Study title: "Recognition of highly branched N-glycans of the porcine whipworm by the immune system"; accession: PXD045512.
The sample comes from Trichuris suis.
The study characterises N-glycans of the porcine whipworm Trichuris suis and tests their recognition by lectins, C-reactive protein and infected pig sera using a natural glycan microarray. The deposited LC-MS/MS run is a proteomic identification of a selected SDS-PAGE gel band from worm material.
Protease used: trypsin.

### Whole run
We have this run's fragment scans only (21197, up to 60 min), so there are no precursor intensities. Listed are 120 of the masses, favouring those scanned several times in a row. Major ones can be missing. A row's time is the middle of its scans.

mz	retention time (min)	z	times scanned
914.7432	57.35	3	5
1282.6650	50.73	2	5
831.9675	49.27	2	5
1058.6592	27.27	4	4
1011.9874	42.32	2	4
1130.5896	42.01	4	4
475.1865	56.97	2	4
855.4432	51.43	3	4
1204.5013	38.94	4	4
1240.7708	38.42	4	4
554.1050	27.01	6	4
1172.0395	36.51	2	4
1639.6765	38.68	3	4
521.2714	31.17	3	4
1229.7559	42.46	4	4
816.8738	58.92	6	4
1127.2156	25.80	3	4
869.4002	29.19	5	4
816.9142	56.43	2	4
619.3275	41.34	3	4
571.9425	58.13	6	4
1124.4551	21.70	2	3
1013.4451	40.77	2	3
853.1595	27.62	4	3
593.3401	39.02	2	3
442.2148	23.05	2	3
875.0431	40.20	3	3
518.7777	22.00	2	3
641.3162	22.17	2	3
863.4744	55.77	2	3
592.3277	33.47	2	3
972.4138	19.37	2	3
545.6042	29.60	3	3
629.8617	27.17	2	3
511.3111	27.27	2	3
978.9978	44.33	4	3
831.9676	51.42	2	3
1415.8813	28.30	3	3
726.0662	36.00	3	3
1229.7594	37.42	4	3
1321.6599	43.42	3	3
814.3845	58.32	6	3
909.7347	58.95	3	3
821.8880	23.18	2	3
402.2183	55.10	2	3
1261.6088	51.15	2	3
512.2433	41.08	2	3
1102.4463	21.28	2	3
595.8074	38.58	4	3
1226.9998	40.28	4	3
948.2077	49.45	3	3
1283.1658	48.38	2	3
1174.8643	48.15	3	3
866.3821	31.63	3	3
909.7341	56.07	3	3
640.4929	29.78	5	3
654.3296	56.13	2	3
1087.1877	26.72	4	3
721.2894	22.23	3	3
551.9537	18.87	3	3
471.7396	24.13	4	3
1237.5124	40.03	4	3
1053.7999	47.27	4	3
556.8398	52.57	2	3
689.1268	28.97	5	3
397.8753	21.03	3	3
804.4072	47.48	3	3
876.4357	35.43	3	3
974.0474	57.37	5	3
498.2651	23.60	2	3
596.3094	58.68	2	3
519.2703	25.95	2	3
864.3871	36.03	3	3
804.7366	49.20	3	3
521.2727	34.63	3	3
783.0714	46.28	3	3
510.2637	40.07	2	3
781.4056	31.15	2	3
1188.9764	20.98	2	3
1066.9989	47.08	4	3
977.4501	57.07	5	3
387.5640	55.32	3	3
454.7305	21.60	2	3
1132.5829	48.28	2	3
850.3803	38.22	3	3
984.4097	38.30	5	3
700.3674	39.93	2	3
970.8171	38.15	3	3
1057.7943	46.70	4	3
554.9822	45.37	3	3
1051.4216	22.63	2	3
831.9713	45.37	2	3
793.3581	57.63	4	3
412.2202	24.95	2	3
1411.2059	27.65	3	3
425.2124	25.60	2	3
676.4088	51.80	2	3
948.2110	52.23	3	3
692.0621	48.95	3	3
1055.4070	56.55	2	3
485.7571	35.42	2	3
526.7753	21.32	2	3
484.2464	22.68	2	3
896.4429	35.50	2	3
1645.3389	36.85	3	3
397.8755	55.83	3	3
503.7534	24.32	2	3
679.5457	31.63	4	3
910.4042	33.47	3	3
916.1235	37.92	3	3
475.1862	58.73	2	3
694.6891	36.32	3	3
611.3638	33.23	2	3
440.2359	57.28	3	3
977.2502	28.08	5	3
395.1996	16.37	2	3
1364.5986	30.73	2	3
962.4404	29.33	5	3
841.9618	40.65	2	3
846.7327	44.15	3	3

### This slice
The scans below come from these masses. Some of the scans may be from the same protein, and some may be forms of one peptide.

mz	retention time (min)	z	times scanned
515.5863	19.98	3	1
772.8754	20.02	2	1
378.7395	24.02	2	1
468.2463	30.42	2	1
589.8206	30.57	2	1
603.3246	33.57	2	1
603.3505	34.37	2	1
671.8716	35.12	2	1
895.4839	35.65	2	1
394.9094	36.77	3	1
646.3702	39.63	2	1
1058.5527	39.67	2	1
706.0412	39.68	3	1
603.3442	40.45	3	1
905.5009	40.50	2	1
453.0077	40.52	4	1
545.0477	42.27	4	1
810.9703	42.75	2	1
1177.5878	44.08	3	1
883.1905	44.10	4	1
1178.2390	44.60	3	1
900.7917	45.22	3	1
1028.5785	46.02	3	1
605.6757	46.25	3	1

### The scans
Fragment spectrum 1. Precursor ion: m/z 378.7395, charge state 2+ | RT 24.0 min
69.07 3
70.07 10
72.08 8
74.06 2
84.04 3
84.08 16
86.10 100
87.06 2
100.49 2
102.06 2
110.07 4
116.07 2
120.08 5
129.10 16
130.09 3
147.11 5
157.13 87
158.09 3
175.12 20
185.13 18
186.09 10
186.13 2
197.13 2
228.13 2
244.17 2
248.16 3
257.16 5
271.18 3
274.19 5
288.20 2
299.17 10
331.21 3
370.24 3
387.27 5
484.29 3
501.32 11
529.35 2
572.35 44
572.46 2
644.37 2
Peptide candidates:
1. AIANIVR, probability 0.90
What each peak is: immonium V (72.08), immonium L/I (86.10), immonium N (87.06), a(2) (157.13), y(1)-NH3 (158.09), y(1) (175.12), b(2) (185.13), internal-AN (186.09), internal-NI (228.13), y(2)-NH3 (257.16), y(2) (274.19), internal-IAN (299.17), y(3)-NH3 (370.24), y(3) (387.27), y(4)-NH3 (484.29), y(4) (501.32), y(5) (572.35)

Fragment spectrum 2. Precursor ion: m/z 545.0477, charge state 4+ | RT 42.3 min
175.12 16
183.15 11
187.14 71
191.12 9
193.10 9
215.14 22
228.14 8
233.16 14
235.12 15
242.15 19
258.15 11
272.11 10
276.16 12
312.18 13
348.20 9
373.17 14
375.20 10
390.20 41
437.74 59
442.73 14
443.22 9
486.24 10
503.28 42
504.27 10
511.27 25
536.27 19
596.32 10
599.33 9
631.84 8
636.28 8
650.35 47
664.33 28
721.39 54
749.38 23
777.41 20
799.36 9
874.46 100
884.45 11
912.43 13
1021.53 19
Peptide candidates:
1. TIMSALANLAGLFPLQSHHR, probability 0.99
What each peak is: y(1) (175.12), a(2) (187.14), b(2) (215.14), internal-NL (228.14), internal-LQ (242.15), y(2) (312.18), y(7)^2 (437.74), b(5)-H2O (486.24), y(8)^2 (511.27), y(4) (536.27), y(10)^2 (596.32), b(6)-H2O (599.33), y(11)^2 (631.84), y(5) (664.33), y(6) (777.41), y(7) (874.46), y(8) (1021.53)

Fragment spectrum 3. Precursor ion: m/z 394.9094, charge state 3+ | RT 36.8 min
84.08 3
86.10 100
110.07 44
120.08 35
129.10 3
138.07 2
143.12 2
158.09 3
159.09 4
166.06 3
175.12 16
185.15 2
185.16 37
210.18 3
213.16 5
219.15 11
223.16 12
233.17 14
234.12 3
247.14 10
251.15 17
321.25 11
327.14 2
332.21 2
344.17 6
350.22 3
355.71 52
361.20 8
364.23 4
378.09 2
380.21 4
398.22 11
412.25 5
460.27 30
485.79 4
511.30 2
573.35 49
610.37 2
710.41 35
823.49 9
Peptide candidates:
1. LVFLHLVWR, probability 0.99
What each peak is: immonium L/I (86.10), immonium H (110.07), immonium F (120.08), y(1)-NH3 (158.09), immonium W (159.09), y(1) (175.12), a(2) (185.16), b(2) (213.16), internal-VF-CO (219.15), internal-LH-CO (223.16), internal-VF (247.14), internal-LH (251.15), y(2)-NH3 (344.17), internal-HLV (350.22), y(5)^2 (355.71), y(2) (361.20), internal-LHL (364.23), internal-FLH (398.22), y(6)^2 (412.25), y(3) (460.27), y(7)^2 (485.79), y(4) (573.35), b(5) (610.37), y(5) (710.41), y(6) (823.49)

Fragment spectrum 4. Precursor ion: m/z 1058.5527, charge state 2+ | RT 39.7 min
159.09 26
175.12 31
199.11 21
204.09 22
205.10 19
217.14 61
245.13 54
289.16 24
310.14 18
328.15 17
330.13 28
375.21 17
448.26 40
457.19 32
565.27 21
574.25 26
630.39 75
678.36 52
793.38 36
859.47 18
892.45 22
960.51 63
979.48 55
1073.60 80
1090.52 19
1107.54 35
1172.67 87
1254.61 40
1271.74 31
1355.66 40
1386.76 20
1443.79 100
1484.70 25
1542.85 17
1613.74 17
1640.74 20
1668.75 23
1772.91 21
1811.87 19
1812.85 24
Peptide candidates:
1. MLVDDVGDVVITNDGATILR, probability 0.99
What each peak is: y(1) (175.12), a(2) (217.14), b(2) (245.13), internal-VDD (330.13), b(5) (574.25), y(6) (630.39), y(8) (859.47), y(9) (960.51), y(10) (1073.60), y(11) (1172.67), y(12) (1271.74), y(13) (1386.76), y(14) (1443.79), y(15) (1542.85), y(17) (1772.91), b(18)-NH3 (1811.87)
Apparently also in the isolation window: FGVPTEETFQSVDLFENR [z=2] - b(2) (205.10), y(2) (289.16), y(4) (565.27), y(5) (678.36), y(6) (793.38), y(7) (892.45), y(8) (979.48), y(9) (1107.54), y(10) (1254.61), y(11) (1355.66), y(12) (1484.70)

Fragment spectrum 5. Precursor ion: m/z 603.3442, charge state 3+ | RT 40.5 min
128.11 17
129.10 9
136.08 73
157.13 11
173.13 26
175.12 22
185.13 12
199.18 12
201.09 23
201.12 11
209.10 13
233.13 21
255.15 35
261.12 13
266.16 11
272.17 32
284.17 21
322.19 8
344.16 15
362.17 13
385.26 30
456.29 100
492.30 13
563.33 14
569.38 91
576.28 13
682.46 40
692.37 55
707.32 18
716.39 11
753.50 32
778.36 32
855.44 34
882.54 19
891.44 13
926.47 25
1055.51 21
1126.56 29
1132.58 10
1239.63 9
Peptide candidates:
1. AHLGLAEYAEALIAIPR, probability 0.90
What each peak is: immonium Y (136.08), internal-LA-CO (157.13), y(1) (175.12), internal-LA (185.13), internal-AE (201.09), b(2) (209.10), y(2)-NH3 (255.15), y(2) (272.17), b(3) (322.19), y(3) (385.26), y(4) (456.29), b(5) (492.30), b(6) (563.33), y(5) (569.38), y(6) (682.46), b(7) (692.37), y(7) (753.50), b(8) (855.44), y(8) (882.54), b(9) (926.47), b(10) (1055.51), b(11) (1126.56), b(12) (1239.63)

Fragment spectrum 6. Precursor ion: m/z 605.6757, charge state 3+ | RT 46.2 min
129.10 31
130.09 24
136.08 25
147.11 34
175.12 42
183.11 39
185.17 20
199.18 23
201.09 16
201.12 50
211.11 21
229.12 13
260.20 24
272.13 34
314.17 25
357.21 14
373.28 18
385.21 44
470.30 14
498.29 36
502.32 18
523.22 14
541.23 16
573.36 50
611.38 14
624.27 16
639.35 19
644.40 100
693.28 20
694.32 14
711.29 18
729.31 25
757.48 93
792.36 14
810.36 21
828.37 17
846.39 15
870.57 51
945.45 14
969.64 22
Peptide candidates:
1. EVGDGTTSVVILAAELLK, probability 0.99
What each peak is: y(1)-H2O (129.10), y(1)-NH3 (130.09), y(1) (147.11), internal-AE (201.09), a(2) (201.12), b(2)-H2O (211.11), b(2) (229.12), y(2) (260.20), internal-VGD (272.13), internal-AEL (314.17), y(3) (373.28), internal-LAAE (385.21), y(4) (502.32), b(6)-H2O (541.23), y(5) (573.36), y(6) (644.40), b(8)-H2O (729.31), y(7) (757.48), b(9)-H2O (828.37), b(9) (846.39), y(8) (870.57), b(10) (945.45), y(9) (969.64)

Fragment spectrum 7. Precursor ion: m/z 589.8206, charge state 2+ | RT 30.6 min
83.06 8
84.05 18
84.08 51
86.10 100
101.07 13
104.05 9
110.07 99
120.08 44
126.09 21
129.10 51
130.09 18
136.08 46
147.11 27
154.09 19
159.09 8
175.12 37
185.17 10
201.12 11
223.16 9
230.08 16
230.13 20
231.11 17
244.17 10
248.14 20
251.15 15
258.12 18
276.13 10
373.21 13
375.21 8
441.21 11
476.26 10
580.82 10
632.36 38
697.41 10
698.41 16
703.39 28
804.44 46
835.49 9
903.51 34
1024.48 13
Peptide candidates:
1. QFVTAGVMAVR, probability 0.99
What each peak is: immonium Q-NH3 (84.05), a(1) (101.07), immonium M (104.05), immonium F (120.08), y(1) (175.12), a(2) (248.14), b(2)-H2O (258.12), b(3) (375.21), y(4) (476.26), precursor-H2O^2 (580.82), y(6) (632.36), y(7) (703.39), y(8) (804.44), y(9) (903.51)

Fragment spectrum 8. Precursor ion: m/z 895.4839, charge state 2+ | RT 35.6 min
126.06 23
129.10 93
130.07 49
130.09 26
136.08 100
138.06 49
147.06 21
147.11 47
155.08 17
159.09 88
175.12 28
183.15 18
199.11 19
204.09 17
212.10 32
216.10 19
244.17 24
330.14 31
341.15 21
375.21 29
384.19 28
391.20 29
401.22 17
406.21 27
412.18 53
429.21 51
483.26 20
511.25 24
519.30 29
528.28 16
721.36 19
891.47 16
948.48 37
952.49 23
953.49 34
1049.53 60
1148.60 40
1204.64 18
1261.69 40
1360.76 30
Peptide candidates:
1. SGANVVLVTGGLSDLC(+57.02)VK isolated at M+1, probability 0.99
What each peak is: y(1)-H2O (129.10), y(1)-NH3 (130.09), y(1) (147.11), b(3) (216.10), b(4) (330.14), a(5) (401.22), y(3) (406.21), b(5)-NH3 (412.18), b(5) (429.21), b(6)-NH3 (511.25), y(4) (519.30), b(6) (528.28), y(6) (721.36), y(8) (891.47), y(9) (948.48), y(10) (1049.53), y(11) (1148.60), y(12) (1261.69), y(13) (1360.76)

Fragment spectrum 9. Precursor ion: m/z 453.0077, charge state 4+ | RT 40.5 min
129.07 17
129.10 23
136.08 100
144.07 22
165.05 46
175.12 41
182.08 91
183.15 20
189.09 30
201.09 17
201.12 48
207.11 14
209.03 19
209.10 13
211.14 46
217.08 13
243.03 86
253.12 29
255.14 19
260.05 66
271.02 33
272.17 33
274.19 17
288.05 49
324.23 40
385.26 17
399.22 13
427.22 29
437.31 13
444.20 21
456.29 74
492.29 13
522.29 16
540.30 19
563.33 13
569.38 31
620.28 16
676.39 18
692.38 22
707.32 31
Peptide candidates:
1. AHLGLAEYAEALIAIPR isolated at M+1, probability 0.99
What each peak is: immonium Y (136.08), y(1) (175.12), b(2) (209.10), y(2)-NH3 (255.14), y(2) (272.17), y(3) (385.26), y(4) (456.29), b(5) (492.29), b(6) (563.33), y(5) (569.38), b(7) (692.38)

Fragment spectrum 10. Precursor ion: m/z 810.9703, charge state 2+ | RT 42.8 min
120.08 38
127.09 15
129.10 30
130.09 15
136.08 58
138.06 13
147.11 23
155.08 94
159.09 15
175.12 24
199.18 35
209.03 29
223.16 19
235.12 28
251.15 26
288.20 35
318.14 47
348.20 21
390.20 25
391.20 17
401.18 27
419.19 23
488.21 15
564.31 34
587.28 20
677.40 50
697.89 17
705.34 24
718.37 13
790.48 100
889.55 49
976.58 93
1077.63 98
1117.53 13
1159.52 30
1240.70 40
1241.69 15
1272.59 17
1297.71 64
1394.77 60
Peptide candidates:
1. LLPGYTSVIIFELR, probability 0.99
What each peak is: immonium F (120.08), internal-PG-CO (127.09), immonium Y (136.08), internal-PG (155.08), y(1) (175.12), a(2) (199.18), y(2) (288.20), internal-PGY (318.14), internal-IFE (390.20), internal-PGYT (419.19), y(4) (564.31), y(5) (677.40), y(12)^2 (697.89), y(6) (790.48), y(7) (889.55), y(8) (976.58), y(9) (1077.63), y(10) (1240.70), y(11) (1297.71), y(12) (1394.77)

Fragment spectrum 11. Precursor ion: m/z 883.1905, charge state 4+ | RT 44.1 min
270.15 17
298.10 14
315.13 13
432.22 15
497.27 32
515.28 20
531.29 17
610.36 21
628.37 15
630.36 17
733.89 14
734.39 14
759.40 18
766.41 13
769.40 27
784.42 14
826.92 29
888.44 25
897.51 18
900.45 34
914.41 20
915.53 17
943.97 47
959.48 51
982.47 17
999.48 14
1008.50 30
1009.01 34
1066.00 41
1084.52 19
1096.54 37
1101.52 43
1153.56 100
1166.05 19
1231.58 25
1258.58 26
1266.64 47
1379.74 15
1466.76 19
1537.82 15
Peptide candidates:
1. ATGATLISSLVGQEADESFDASLLGHAEEVVQER, probability 0.99
What each peak is: internal-GQE (315.13), y(3) (432.22), b(6)-H2O (497.27), b(6) (515.28), y(4) (531.29), b(7)-H2O (610.36), b(7) (628.37), y(5) (630.36), y(13)^2 (733.89), y(13)^2 M+1 (734.39), y(6) (759.40), y(14)^2 (769.40), b(9)-H2O (784.42), y(15)^2 (826.92), y(7) (888.44), b(10)-H2O (897.51), y(16)^2 (900.45), y(17)^2 (943.97), y(8) (959.48), y(18)-H2O^2 (999.48), y(18)^2 (1008.50), y(19)^2 (1066.00), y(9) (1096.54), y(20)^2 (1101.52), y(10) (1153.56), y(21)^2 (1166.05), y(23)^2 (1258.58), y(11) (1266.64), y(12) (1379.74), y(13) (1466.76)

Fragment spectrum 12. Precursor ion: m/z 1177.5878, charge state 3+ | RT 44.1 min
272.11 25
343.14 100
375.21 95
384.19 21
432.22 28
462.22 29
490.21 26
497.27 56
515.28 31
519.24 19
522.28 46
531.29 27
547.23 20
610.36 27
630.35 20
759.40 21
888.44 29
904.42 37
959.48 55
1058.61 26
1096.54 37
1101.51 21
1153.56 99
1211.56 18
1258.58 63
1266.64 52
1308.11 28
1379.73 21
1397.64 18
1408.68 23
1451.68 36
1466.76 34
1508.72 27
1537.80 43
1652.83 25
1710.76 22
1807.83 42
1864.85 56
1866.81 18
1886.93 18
Peptide candidates:
1. ATGATLISSLVGQEADESFDASLLGHAEEVVQER isolated at M+1, probability 0.99
What each peak is: b(5)-H2O (384.19), y(3) (432.22), b(6)-H2O (497.27), b(6) (515.28), y(4) (531.29), b(7)-H2O (610.36), y(5) (630.35), y(6) (759.40), y(7) (888.44), y(8) (959.48), y(9) (1096.54), y(20)^2 (1101.51), y(10) (1153.56), y(23)^2 (1258.58), y(11) (1266.64), y(24)^2 (1308.11), y(12) (1379.73), y(27)^2 (1451.68), y(13) (1466.76), y(14) (1537.80), y(15) (1652.83), y(17) (1886.93)

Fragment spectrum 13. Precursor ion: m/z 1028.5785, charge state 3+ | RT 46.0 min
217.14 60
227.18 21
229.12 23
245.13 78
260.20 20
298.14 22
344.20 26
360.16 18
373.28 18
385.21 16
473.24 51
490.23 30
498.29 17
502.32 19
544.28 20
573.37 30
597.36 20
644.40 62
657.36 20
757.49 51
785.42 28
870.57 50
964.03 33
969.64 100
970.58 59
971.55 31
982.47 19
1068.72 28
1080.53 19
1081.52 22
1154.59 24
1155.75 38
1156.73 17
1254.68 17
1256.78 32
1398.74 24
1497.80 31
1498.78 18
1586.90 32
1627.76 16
Relative to scan 6, the neutral mass is about 1268.71 Da heavier. Recurring here: scan 6's y(2), y(3), y(4), y(5), y(6), y(7), y(8) and y(9). Moved by the same mass: that scan's b(2) to 1497.80 (b(13) here).
Peptide candidates:
1. IMVELAQLQDKEVGDGTTSVVILAAELLK, probability 0.90
What each peak is: a(2) (217.14), internal-IL (227.18), internal-VE (229.12), b(2) (245.13), y(2) (260.20), b(3) (344.20), internal-MVE (360.16), y(3) (373.28), internal-LAAE (385.21), b(4) (473.24), y(4) (502.32), y(5) (573.37), y(6) (644.40), b(6) (657.36), y(7) (757.49), b(7) (785.42), y(8) (870.57), y(9) (969.64), y(10) (1068.72), y(11) (1155.75), y(12) (1256.78), b(12) (1398.74), b(13) (1497.80), y(16) (1586.90)

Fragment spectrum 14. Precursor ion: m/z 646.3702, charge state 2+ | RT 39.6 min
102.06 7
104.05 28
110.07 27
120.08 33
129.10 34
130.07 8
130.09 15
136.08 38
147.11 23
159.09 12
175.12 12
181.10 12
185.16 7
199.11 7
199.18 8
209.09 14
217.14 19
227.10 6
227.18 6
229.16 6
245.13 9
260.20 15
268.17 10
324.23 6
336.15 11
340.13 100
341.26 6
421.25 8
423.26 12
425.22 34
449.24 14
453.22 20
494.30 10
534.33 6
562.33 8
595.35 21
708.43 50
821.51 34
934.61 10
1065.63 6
Peptide candidates:
1. EPMLILTAYLK, probability 0.99
What each peak is: a(1) (102.06), immonium M (104.05), y(1)-H2O (129.10), y(1)-NH3 (130.09), immonium Y (136.08), y(1) (147.11), a(2) (199.11), internal-LI-CO (199.18), b(2)-H2O (209.09), internal-ML-CO (217.14), b(2) (227.10), internal-LI (227.18), internal-ML (245.13), y(2) (260.20), internal-TAY (336.15), b(3)-H2O (340.13), y(3) (423.26), internal-LTAY (449.24), b(4)-H2O (453.22), y(4) (494.30), y(5) (595.35), y(6) (708.43), y(7) (821.51), y(8) (934.61), y(9) (1065.63)

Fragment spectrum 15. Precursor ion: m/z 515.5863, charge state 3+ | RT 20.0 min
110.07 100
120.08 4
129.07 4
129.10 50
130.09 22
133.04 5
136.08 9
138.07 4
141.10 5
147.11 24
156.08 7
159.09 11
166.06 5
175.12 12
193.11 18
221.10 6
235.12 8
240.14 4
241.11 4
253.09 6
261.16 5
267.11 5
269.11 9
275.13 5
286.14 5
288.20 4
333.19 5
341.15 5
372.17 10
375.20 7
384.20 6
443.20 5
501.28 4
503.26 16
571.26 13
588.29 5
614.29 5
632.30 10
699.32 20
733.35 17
Peptide candidates:
1. AYHAQQITEGANNK, probability 0.99
What each peak is: immonium H (110.07), internal-GA (129.07), y(1)-H2O (129.10), y(1)-NH3 (130.09), immonium Y (136.08), y(1) (147.11), y(2) (261.16), b(5)^2 (286.14), b(3) (372.17), y(3) (375.20), b(4) (443.20), y(5) (503.26), b(5) (571.26), y(6)-H2O (614.29), y(6) (632.30), b(6) (699.32), y(7) (733.35)

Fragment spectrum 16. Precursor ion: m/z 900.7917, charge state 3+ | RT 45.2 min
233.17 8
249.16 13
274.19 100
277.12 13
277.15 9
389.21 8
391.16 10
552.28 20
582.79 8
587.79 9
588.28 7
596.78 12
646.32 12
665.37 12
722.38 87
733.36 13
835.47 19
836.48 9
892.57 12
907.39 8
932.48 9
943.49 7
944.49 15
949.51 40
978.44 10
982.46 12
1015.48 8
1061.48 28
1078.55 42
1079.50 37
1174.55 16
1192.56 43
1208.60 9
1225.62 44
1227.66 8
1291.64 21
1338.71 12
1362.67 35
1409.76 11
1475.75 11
Peptide candidates:
1. LYAYSGHDATLVALFENLGIYDVR, probability 0.99
What each peak is: a(2) (249.16), y(2) (274.19), internal-FE (277.12), b(2) (277.15), y(3) (389.21), y(4) (552.28), b(11)-H2O^2 (587.79), b(11)^2 (596.78), b(12)^2 (646.32), y(5) (665.37), y(6) (722.38), y(7) (835.47), b(8) (907.39), y(8)-NH3 (932.48), y(8) (949.51), b(9) (978.44), b(10)-H2O (1061.48), y(9) (1078.55), b(11)-H2O (1174.55), b(11) (1192.56), y(10)-NH3 (1208.60), y(10) (1225.62), b(12) (1291.64), y(11) (1338.71), b(13) (1362.67), y(12) (1409.76), b(14) (1475.75)

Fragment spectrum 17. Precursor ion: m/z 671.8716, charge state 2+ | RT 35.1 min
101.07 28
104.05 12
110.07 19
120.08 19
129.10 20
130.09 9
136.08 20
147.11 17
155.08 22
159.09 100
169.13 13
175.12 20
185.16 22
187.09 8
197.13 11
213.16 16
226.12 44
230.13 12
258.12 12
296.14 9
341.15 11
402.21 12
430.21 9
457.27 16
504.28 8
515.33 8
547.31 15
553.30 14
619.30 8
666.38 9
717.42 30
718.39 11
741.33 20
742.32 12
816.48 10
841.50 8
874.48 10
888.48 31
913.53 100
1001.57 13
Peptide candidates:
1. ATAWPVGLGELTK, probability 0.90
What each peak is: y(1)-H2O (129.10), y(1)-NH3 (130.09), y(1) (147.11), b(2)-H2O (155.08), immonium W (159.09), internal-PV-CO (169.13), internal-PV (197.13), b(3)-H2O (226.12), internal-AW-CO (230.13), internal-AW (258.12), b(4) (430.21), y(9)^2 (457.27), y(5) (547.31), internal-PVGLGE (553.30), y(7) (717.42), y(8) (816.48), y(9) (913.53)
Apparently also in the isolation window: DPQLGLVDITDR [z=2] - y(1) (175.12), b(3) (341.15), y(4) (504.28), y(5) (619.30), y(8) (888.48), y(9) (1001.57)

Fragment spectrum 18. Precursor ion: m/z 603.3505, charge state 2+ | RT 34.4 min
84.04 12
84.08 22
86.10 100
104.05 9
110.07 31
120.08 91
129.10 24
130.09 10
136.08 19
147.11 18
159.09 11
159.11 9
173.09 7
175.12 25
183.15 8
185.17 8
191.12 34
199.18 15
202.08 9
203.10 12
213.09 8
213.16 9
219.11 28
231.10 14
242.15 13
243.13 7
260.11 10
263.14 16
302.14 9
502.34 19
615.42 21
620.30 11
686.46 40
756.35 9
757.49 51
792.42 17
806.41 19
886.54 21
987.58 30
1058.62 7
Peptide candidates:
1. FATEAALTILR, probability 0.99
What each peak is: immonium E-H2O (84.04), immonium L/I (86.10), immonium F (120.08), internal-AT (173.09), y(1) (175.12), a(2) (191.12), internal-TE-CO (203.10), internal-TE-H2O (213.09), b(2) (219.11), internal-TE (231.10), y(4) (502.34), y(5) (615.42), y(6) (686.46), y(7) (757.49), y(8) (886.54), y(9) (987.58), y(10) (1058.62)

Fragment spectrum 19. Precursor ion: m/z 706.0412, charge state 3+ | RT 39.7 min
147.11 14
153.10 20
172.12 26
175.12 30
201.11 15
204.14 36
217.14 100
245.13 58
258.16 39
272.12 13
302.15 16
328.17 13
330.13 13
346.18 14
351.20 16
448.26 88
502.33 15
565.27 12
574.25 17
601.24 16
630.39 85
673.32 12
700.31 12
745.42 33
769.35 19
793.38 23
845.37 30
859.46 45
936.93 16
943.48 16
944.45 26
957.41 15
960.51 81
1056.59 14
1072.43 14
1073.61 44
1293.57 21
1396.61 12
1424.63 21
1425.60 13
The same neutral mass as scan 4, in a different charge state and at about the same time. The peaks in common include that scan's b(2), b(5), y(1), y(6), y(8), y(9) and y(10).
Peptide candidates:
1. MLVDDVGDVVITNDGATILR, probability 0.90
What each peak is: y(1) (175.12), a(2) (217.14), b(2) (245.13), internal-DVG (272.12), internal-VDD (330.13), y(4) (502.33), b(5) (574.25), y(6) (630.39), b(6) (673.32), y(7) (745.42), b(8) (845.37), y(8) (859.46), y(9)-NH3 (943.48), b(9) (944.45), y(9) (960.51), y(10) (1073.61)

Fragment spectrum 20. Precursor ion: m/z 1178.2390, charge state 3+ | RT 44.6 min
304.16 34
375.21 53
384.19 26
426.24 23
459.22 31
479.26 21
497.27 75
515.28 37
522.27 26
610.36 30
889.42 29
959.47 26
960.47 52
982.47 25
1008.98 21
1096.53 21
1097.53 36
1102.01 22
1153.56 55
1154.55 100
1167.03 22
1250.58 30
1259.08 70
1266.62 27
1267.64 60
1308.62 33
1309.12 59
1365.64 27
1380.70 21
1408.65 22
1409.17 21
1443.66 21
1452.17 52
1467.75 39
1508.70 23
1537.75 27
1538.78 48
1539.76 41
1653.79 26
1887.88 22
Peptide candidates:
1. ATGATLISSLVGQEADESFDASLLGHAEEVVQ(+0.98)ER isolated at M+2, probability 0.90
What each peak is: y(2) (304.16), b(5)-H2O (384.19), b(6)-H2O (497.27), b(6) (515.28), b(7)-H2O (610.36), y(7) (889.42), y(8) (960.47), y(18)^2 (1008.98), y(9) (1097.53), y(20)^2 (1102.01), y(10) (1154.55), y(23)-NH3^2 (1250.58), y(23)^2 (1259.08), y(11) (1267.64), y(24)^2 (1308.62), y(24)^2 M+1 (1309.12), y(12) (1380.70), y(26)^2 (1408.65), y(27)-NH3^2 (1443.66), y(27)^2 (1452.17), y(13) (1467.75), y(28)^2 (1508.70), y(14) (1538.78), y(15) (1653.79), y(17) (1887.88)

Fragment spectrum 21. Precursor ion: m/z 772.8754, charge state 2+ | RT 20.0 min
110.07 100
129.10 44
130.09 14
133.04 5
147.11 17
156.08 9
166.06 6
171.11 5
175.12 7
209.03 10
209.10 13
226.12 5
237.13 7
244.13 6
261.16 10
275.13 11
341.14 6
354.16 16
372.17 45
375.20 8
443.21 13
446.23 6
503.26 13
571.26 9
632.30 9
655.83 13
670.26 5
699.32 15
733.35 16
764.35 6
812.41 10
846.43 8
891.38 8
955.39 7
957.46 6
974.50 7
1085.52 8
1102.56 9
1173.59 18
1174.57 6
Same neutral mass as scan 15, at another charge and at about the same time. Recurring here: scan 15's b(5), b(6), y(1), y(2), y(3), y(5), y(6) and y(7).
Peptide candidates:
1. AYHAQQITEGANNK, probability 0.99
What each peak is: immonium H (110.07), y(1)-H2O (129.10), y(1)-NH3 (130.09), y(1) (147.11), internal-HA (209.10), y(2)-NH3 (244.13), y(2) (261.16), b(3)-H2O (354.16), b(3) (372.17), y(3) (375.20), b(4) (443.21), y(4) (446.23), y(5) (503.26), b(5) (571.26), y(6) (632.30), y(12)^2 (655.83), b(6) (699.32), y(7) (733.35), precursor-NH3^2 (764.35), b(7) (812.41), y(8) (846.43), y(9)-NH3 (957.46), y(9) (974.50), y(10)-NH3 (1085.52), y(10) (1102.56), y(11) (1173.59)

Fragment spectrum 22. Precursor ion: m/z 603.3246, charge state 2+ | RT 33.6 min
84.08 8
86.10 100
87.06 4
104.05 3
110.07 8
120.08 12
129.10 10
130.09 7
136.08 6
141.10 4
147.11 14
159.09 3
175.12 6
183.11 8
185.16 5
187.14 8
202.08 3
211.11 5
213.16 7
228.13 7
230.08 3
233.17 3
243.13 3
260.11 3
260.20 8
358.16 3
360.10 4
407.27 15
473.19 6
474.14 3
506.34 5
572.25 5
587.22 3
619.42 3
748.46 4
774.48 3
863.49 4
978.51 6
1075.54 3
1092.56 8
Peptide candidates:
1. INDDELVFIK, probability 0.99
What each peak is: immonium K-NH3 (84.08), immonium L/I (86.10), immonium N (87.06), immonium F (120.08), y(1)-H2O (129.10), y(1)-NH3 (130.09), y(1) (147.11), internal-LV-CO (185.16), internal-ND-CO (202.08), b(2)-NH3 (211.11), internal-LV (213.16), b(2) (228.13), internal-ND (230.08), internal-EL (243.13), y(2) (260.20), internal-DEL (358.16), internal-DDE (360.10), y(3) (407.27), internal-DDEL (473.19), y(4) (506.34), b(5) (587.22), y(5) (619.42), y(6) (748.46), y(7) (863.49), y(8) (978.51), y(9)-NH3 (1075.54), y(9) (1092.56)

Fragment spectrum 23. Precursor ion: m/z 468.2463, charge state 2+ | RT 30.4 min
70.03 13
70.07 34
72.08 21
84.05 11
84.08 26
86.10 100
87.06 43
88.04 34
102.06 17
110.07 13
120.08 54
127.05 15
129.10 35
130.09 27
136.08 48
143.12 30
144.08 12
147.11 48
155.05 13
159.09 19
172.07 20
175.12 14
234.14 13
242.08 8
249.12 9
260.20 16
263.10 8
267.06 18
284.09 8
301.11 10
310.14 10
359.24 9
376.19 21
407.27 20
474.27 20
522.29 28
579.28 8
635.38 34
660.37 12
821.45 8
Peptide candidates:
1. NGEFIVEK, probability 0.60
What each peak is: immonium V (72.08), immonium E-H2O (84.05), immonium K-NH3 (84.08), immonium L/I (86.10), a(1) (87.06), immonium E (102.06), immonium F (120.08), y(1)-H2O (129.10), y(1)-NH3 (130.09), a(2) (144.08), y(1) (147.11), b(2)-NH3 (155.05), b(2) (172.07), b(3)-NH3 (284.09), b(3) (301.11), y(5) (635.38), y(7) (821.45)

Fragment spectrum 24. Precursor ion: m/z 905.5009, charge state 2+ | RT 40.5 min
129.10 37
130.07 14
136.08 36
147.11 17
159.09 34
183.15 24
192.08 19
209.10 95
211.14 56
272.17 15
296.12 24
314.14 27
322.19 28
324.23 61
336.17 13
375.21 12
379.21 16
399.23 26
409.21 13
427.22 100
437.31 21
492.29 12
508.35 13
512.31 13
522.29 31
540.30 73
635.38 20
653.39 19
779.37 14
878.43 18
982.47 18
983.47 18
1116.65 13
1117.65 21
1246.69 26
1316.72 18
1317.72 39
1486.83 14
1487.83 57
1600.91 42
Peptide candidates:
1. AHLGLAEYAEALIAIPR isolated at M+2, probability 0.75
What each peak is: immonium Y (136.08), b(2) (209.10), y(2) (272.17), b(3) (322.19), b(4) (379.21), b(5) (492.29), y(10) (1116.65), y(10) M+1 (1117.65), y(12) (1316.72), y(12) M+1 (1317.72), y(14) (1486.83), y(14) M+1 (1487.83)

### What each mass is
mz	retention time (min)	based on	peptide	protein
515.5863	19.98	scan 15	AYHAQQITEGANNK	T-complex protein 1 subunit alpha (A0A085MDH4)
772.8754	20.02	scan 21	AYHAQQITEGANNK	T-complex protein 1 subunit alpha (A0A085MDH4)
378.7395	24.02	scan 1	AIANIVR	T-complex protein 1 subunit alpha (A0A085MDH4)
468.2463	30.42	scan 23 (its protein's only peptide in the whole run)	NGEFIVEK (uncertain)	BBSome complex member BBS5 PH domain-containing protein (A0A085MFM7), if the peptide is right (rests on one peptide)
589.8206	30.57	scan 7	QFVTAGVMAVR	T-complex protein 1 subunit alpha (A0A085MDH4)
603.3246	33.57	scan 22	INDDELVFIK	T-complex protein 1 subunit alpha (A0A085MDH4)
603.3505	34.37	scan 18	FATEAALTILR	T-complex protein 1 subunit alpha (A0A085MDH4)
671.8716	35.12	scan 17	ATAWPVGLGELTK	Histidine acid phosphatase (A0A085NIF2)
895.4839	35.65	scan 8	SGANVVLVTGGLSDLC(+57.02)VK isolated at M+1	T-complex protein 1 subunit alpha (A0A085MDH4)
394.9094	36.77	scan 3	LVFLHLVWR	Histidine acid phosphatase (A0A085NIF2)
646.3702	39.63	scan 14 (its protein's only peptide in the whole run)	EPMLILTAYLK	Large ribosomal subunit protein mL44 (A0A085MBE6) (rests on one peptide)
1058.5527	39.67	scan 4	MLVDDVGDVVITNDGATILR	T-complex protein 1 subunit alpha (A0A085MDH4)
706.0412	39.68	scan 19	MLVDDVGDVVITNDGATILR	T-complex protein 1 subunit alpha (A0A085MDH4)
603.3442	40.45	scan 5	AHLGLAEYAEALIAIPR	T-complex protein 1 subunit alpha (A0A085MDH4)
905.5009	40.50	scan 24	AHLGLAEYAEALIAIPR isolated at M+2 (uncertain)	T-complex protein 1 subunit alpha (A0A085MDH4), if the peptide is right
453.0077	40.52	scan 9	AHLGLAEYAEALIAIPR isolated at M+1	T-complex protein 1 subunit alpha (A0A085MDH4)
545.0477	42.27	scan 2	TIMSALANLAGLFPLQSHHR	Histidine acid phosphatase (A0A085NIF2)
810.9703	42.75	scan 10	LLPGYTSVIIFELR	Histidine acid phosphatase (A0A085NIF2)
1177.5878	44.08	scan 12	ATGATLISSLVGQEADESFDASLLGHAEEVVQER isolated at M+1	T-complex protein 1 subunit alpha (A0A085MDH4)
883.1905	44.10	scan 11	ATGATLISSLVGQEADESFDASLLGHAEEVVQER	T-complex protein 1 subunit alpha (A0A085MDH4)
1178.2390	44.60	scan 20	ATGATLISSLVGQEADESFDASLLGHAEEVVQ(+0.98)ER isolated at M+2	T-complex protein 1 subunit alpha (A0A085MDH4)
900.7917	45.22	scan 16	LYAYSGHDATLVALFENLGIYDVR	Histidine acid phosphatase (A0A085NIF2)
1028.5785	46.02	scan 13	IMVELAQLQDKEVGDGTTSVVILAAELLK	T-complex protein 1 subunit alpha (A0A085MDH4)
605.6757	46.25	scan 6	EVGDGTTSVVILAAELLK	T-complex protein 1 subunit alpha (A0A085MDH4)

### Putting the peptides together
- Scans 1, 4, 5, 6, 7, 8, 9, 11, 12, 13, 15, 18, 19, 20, 21 and 22: 11 peptides of T-complex protein 1 subunit alpha (M513_03911, A0A085MDH4). These scans cover residues 50-56, 67-86, 97-125, 323-351, 364-407, 476-492, 511-524 and 558-568 of its 588 residues. Scan 24 may belong here too.
- Scans 2, 3, 10, 16 and 17: 5 peptides of Histidine acid phosphatase (M514_18617, A0A085NIF2). These scans cover residues 32-40, 57-69, 109-128 and 277-314 of its 418 residues.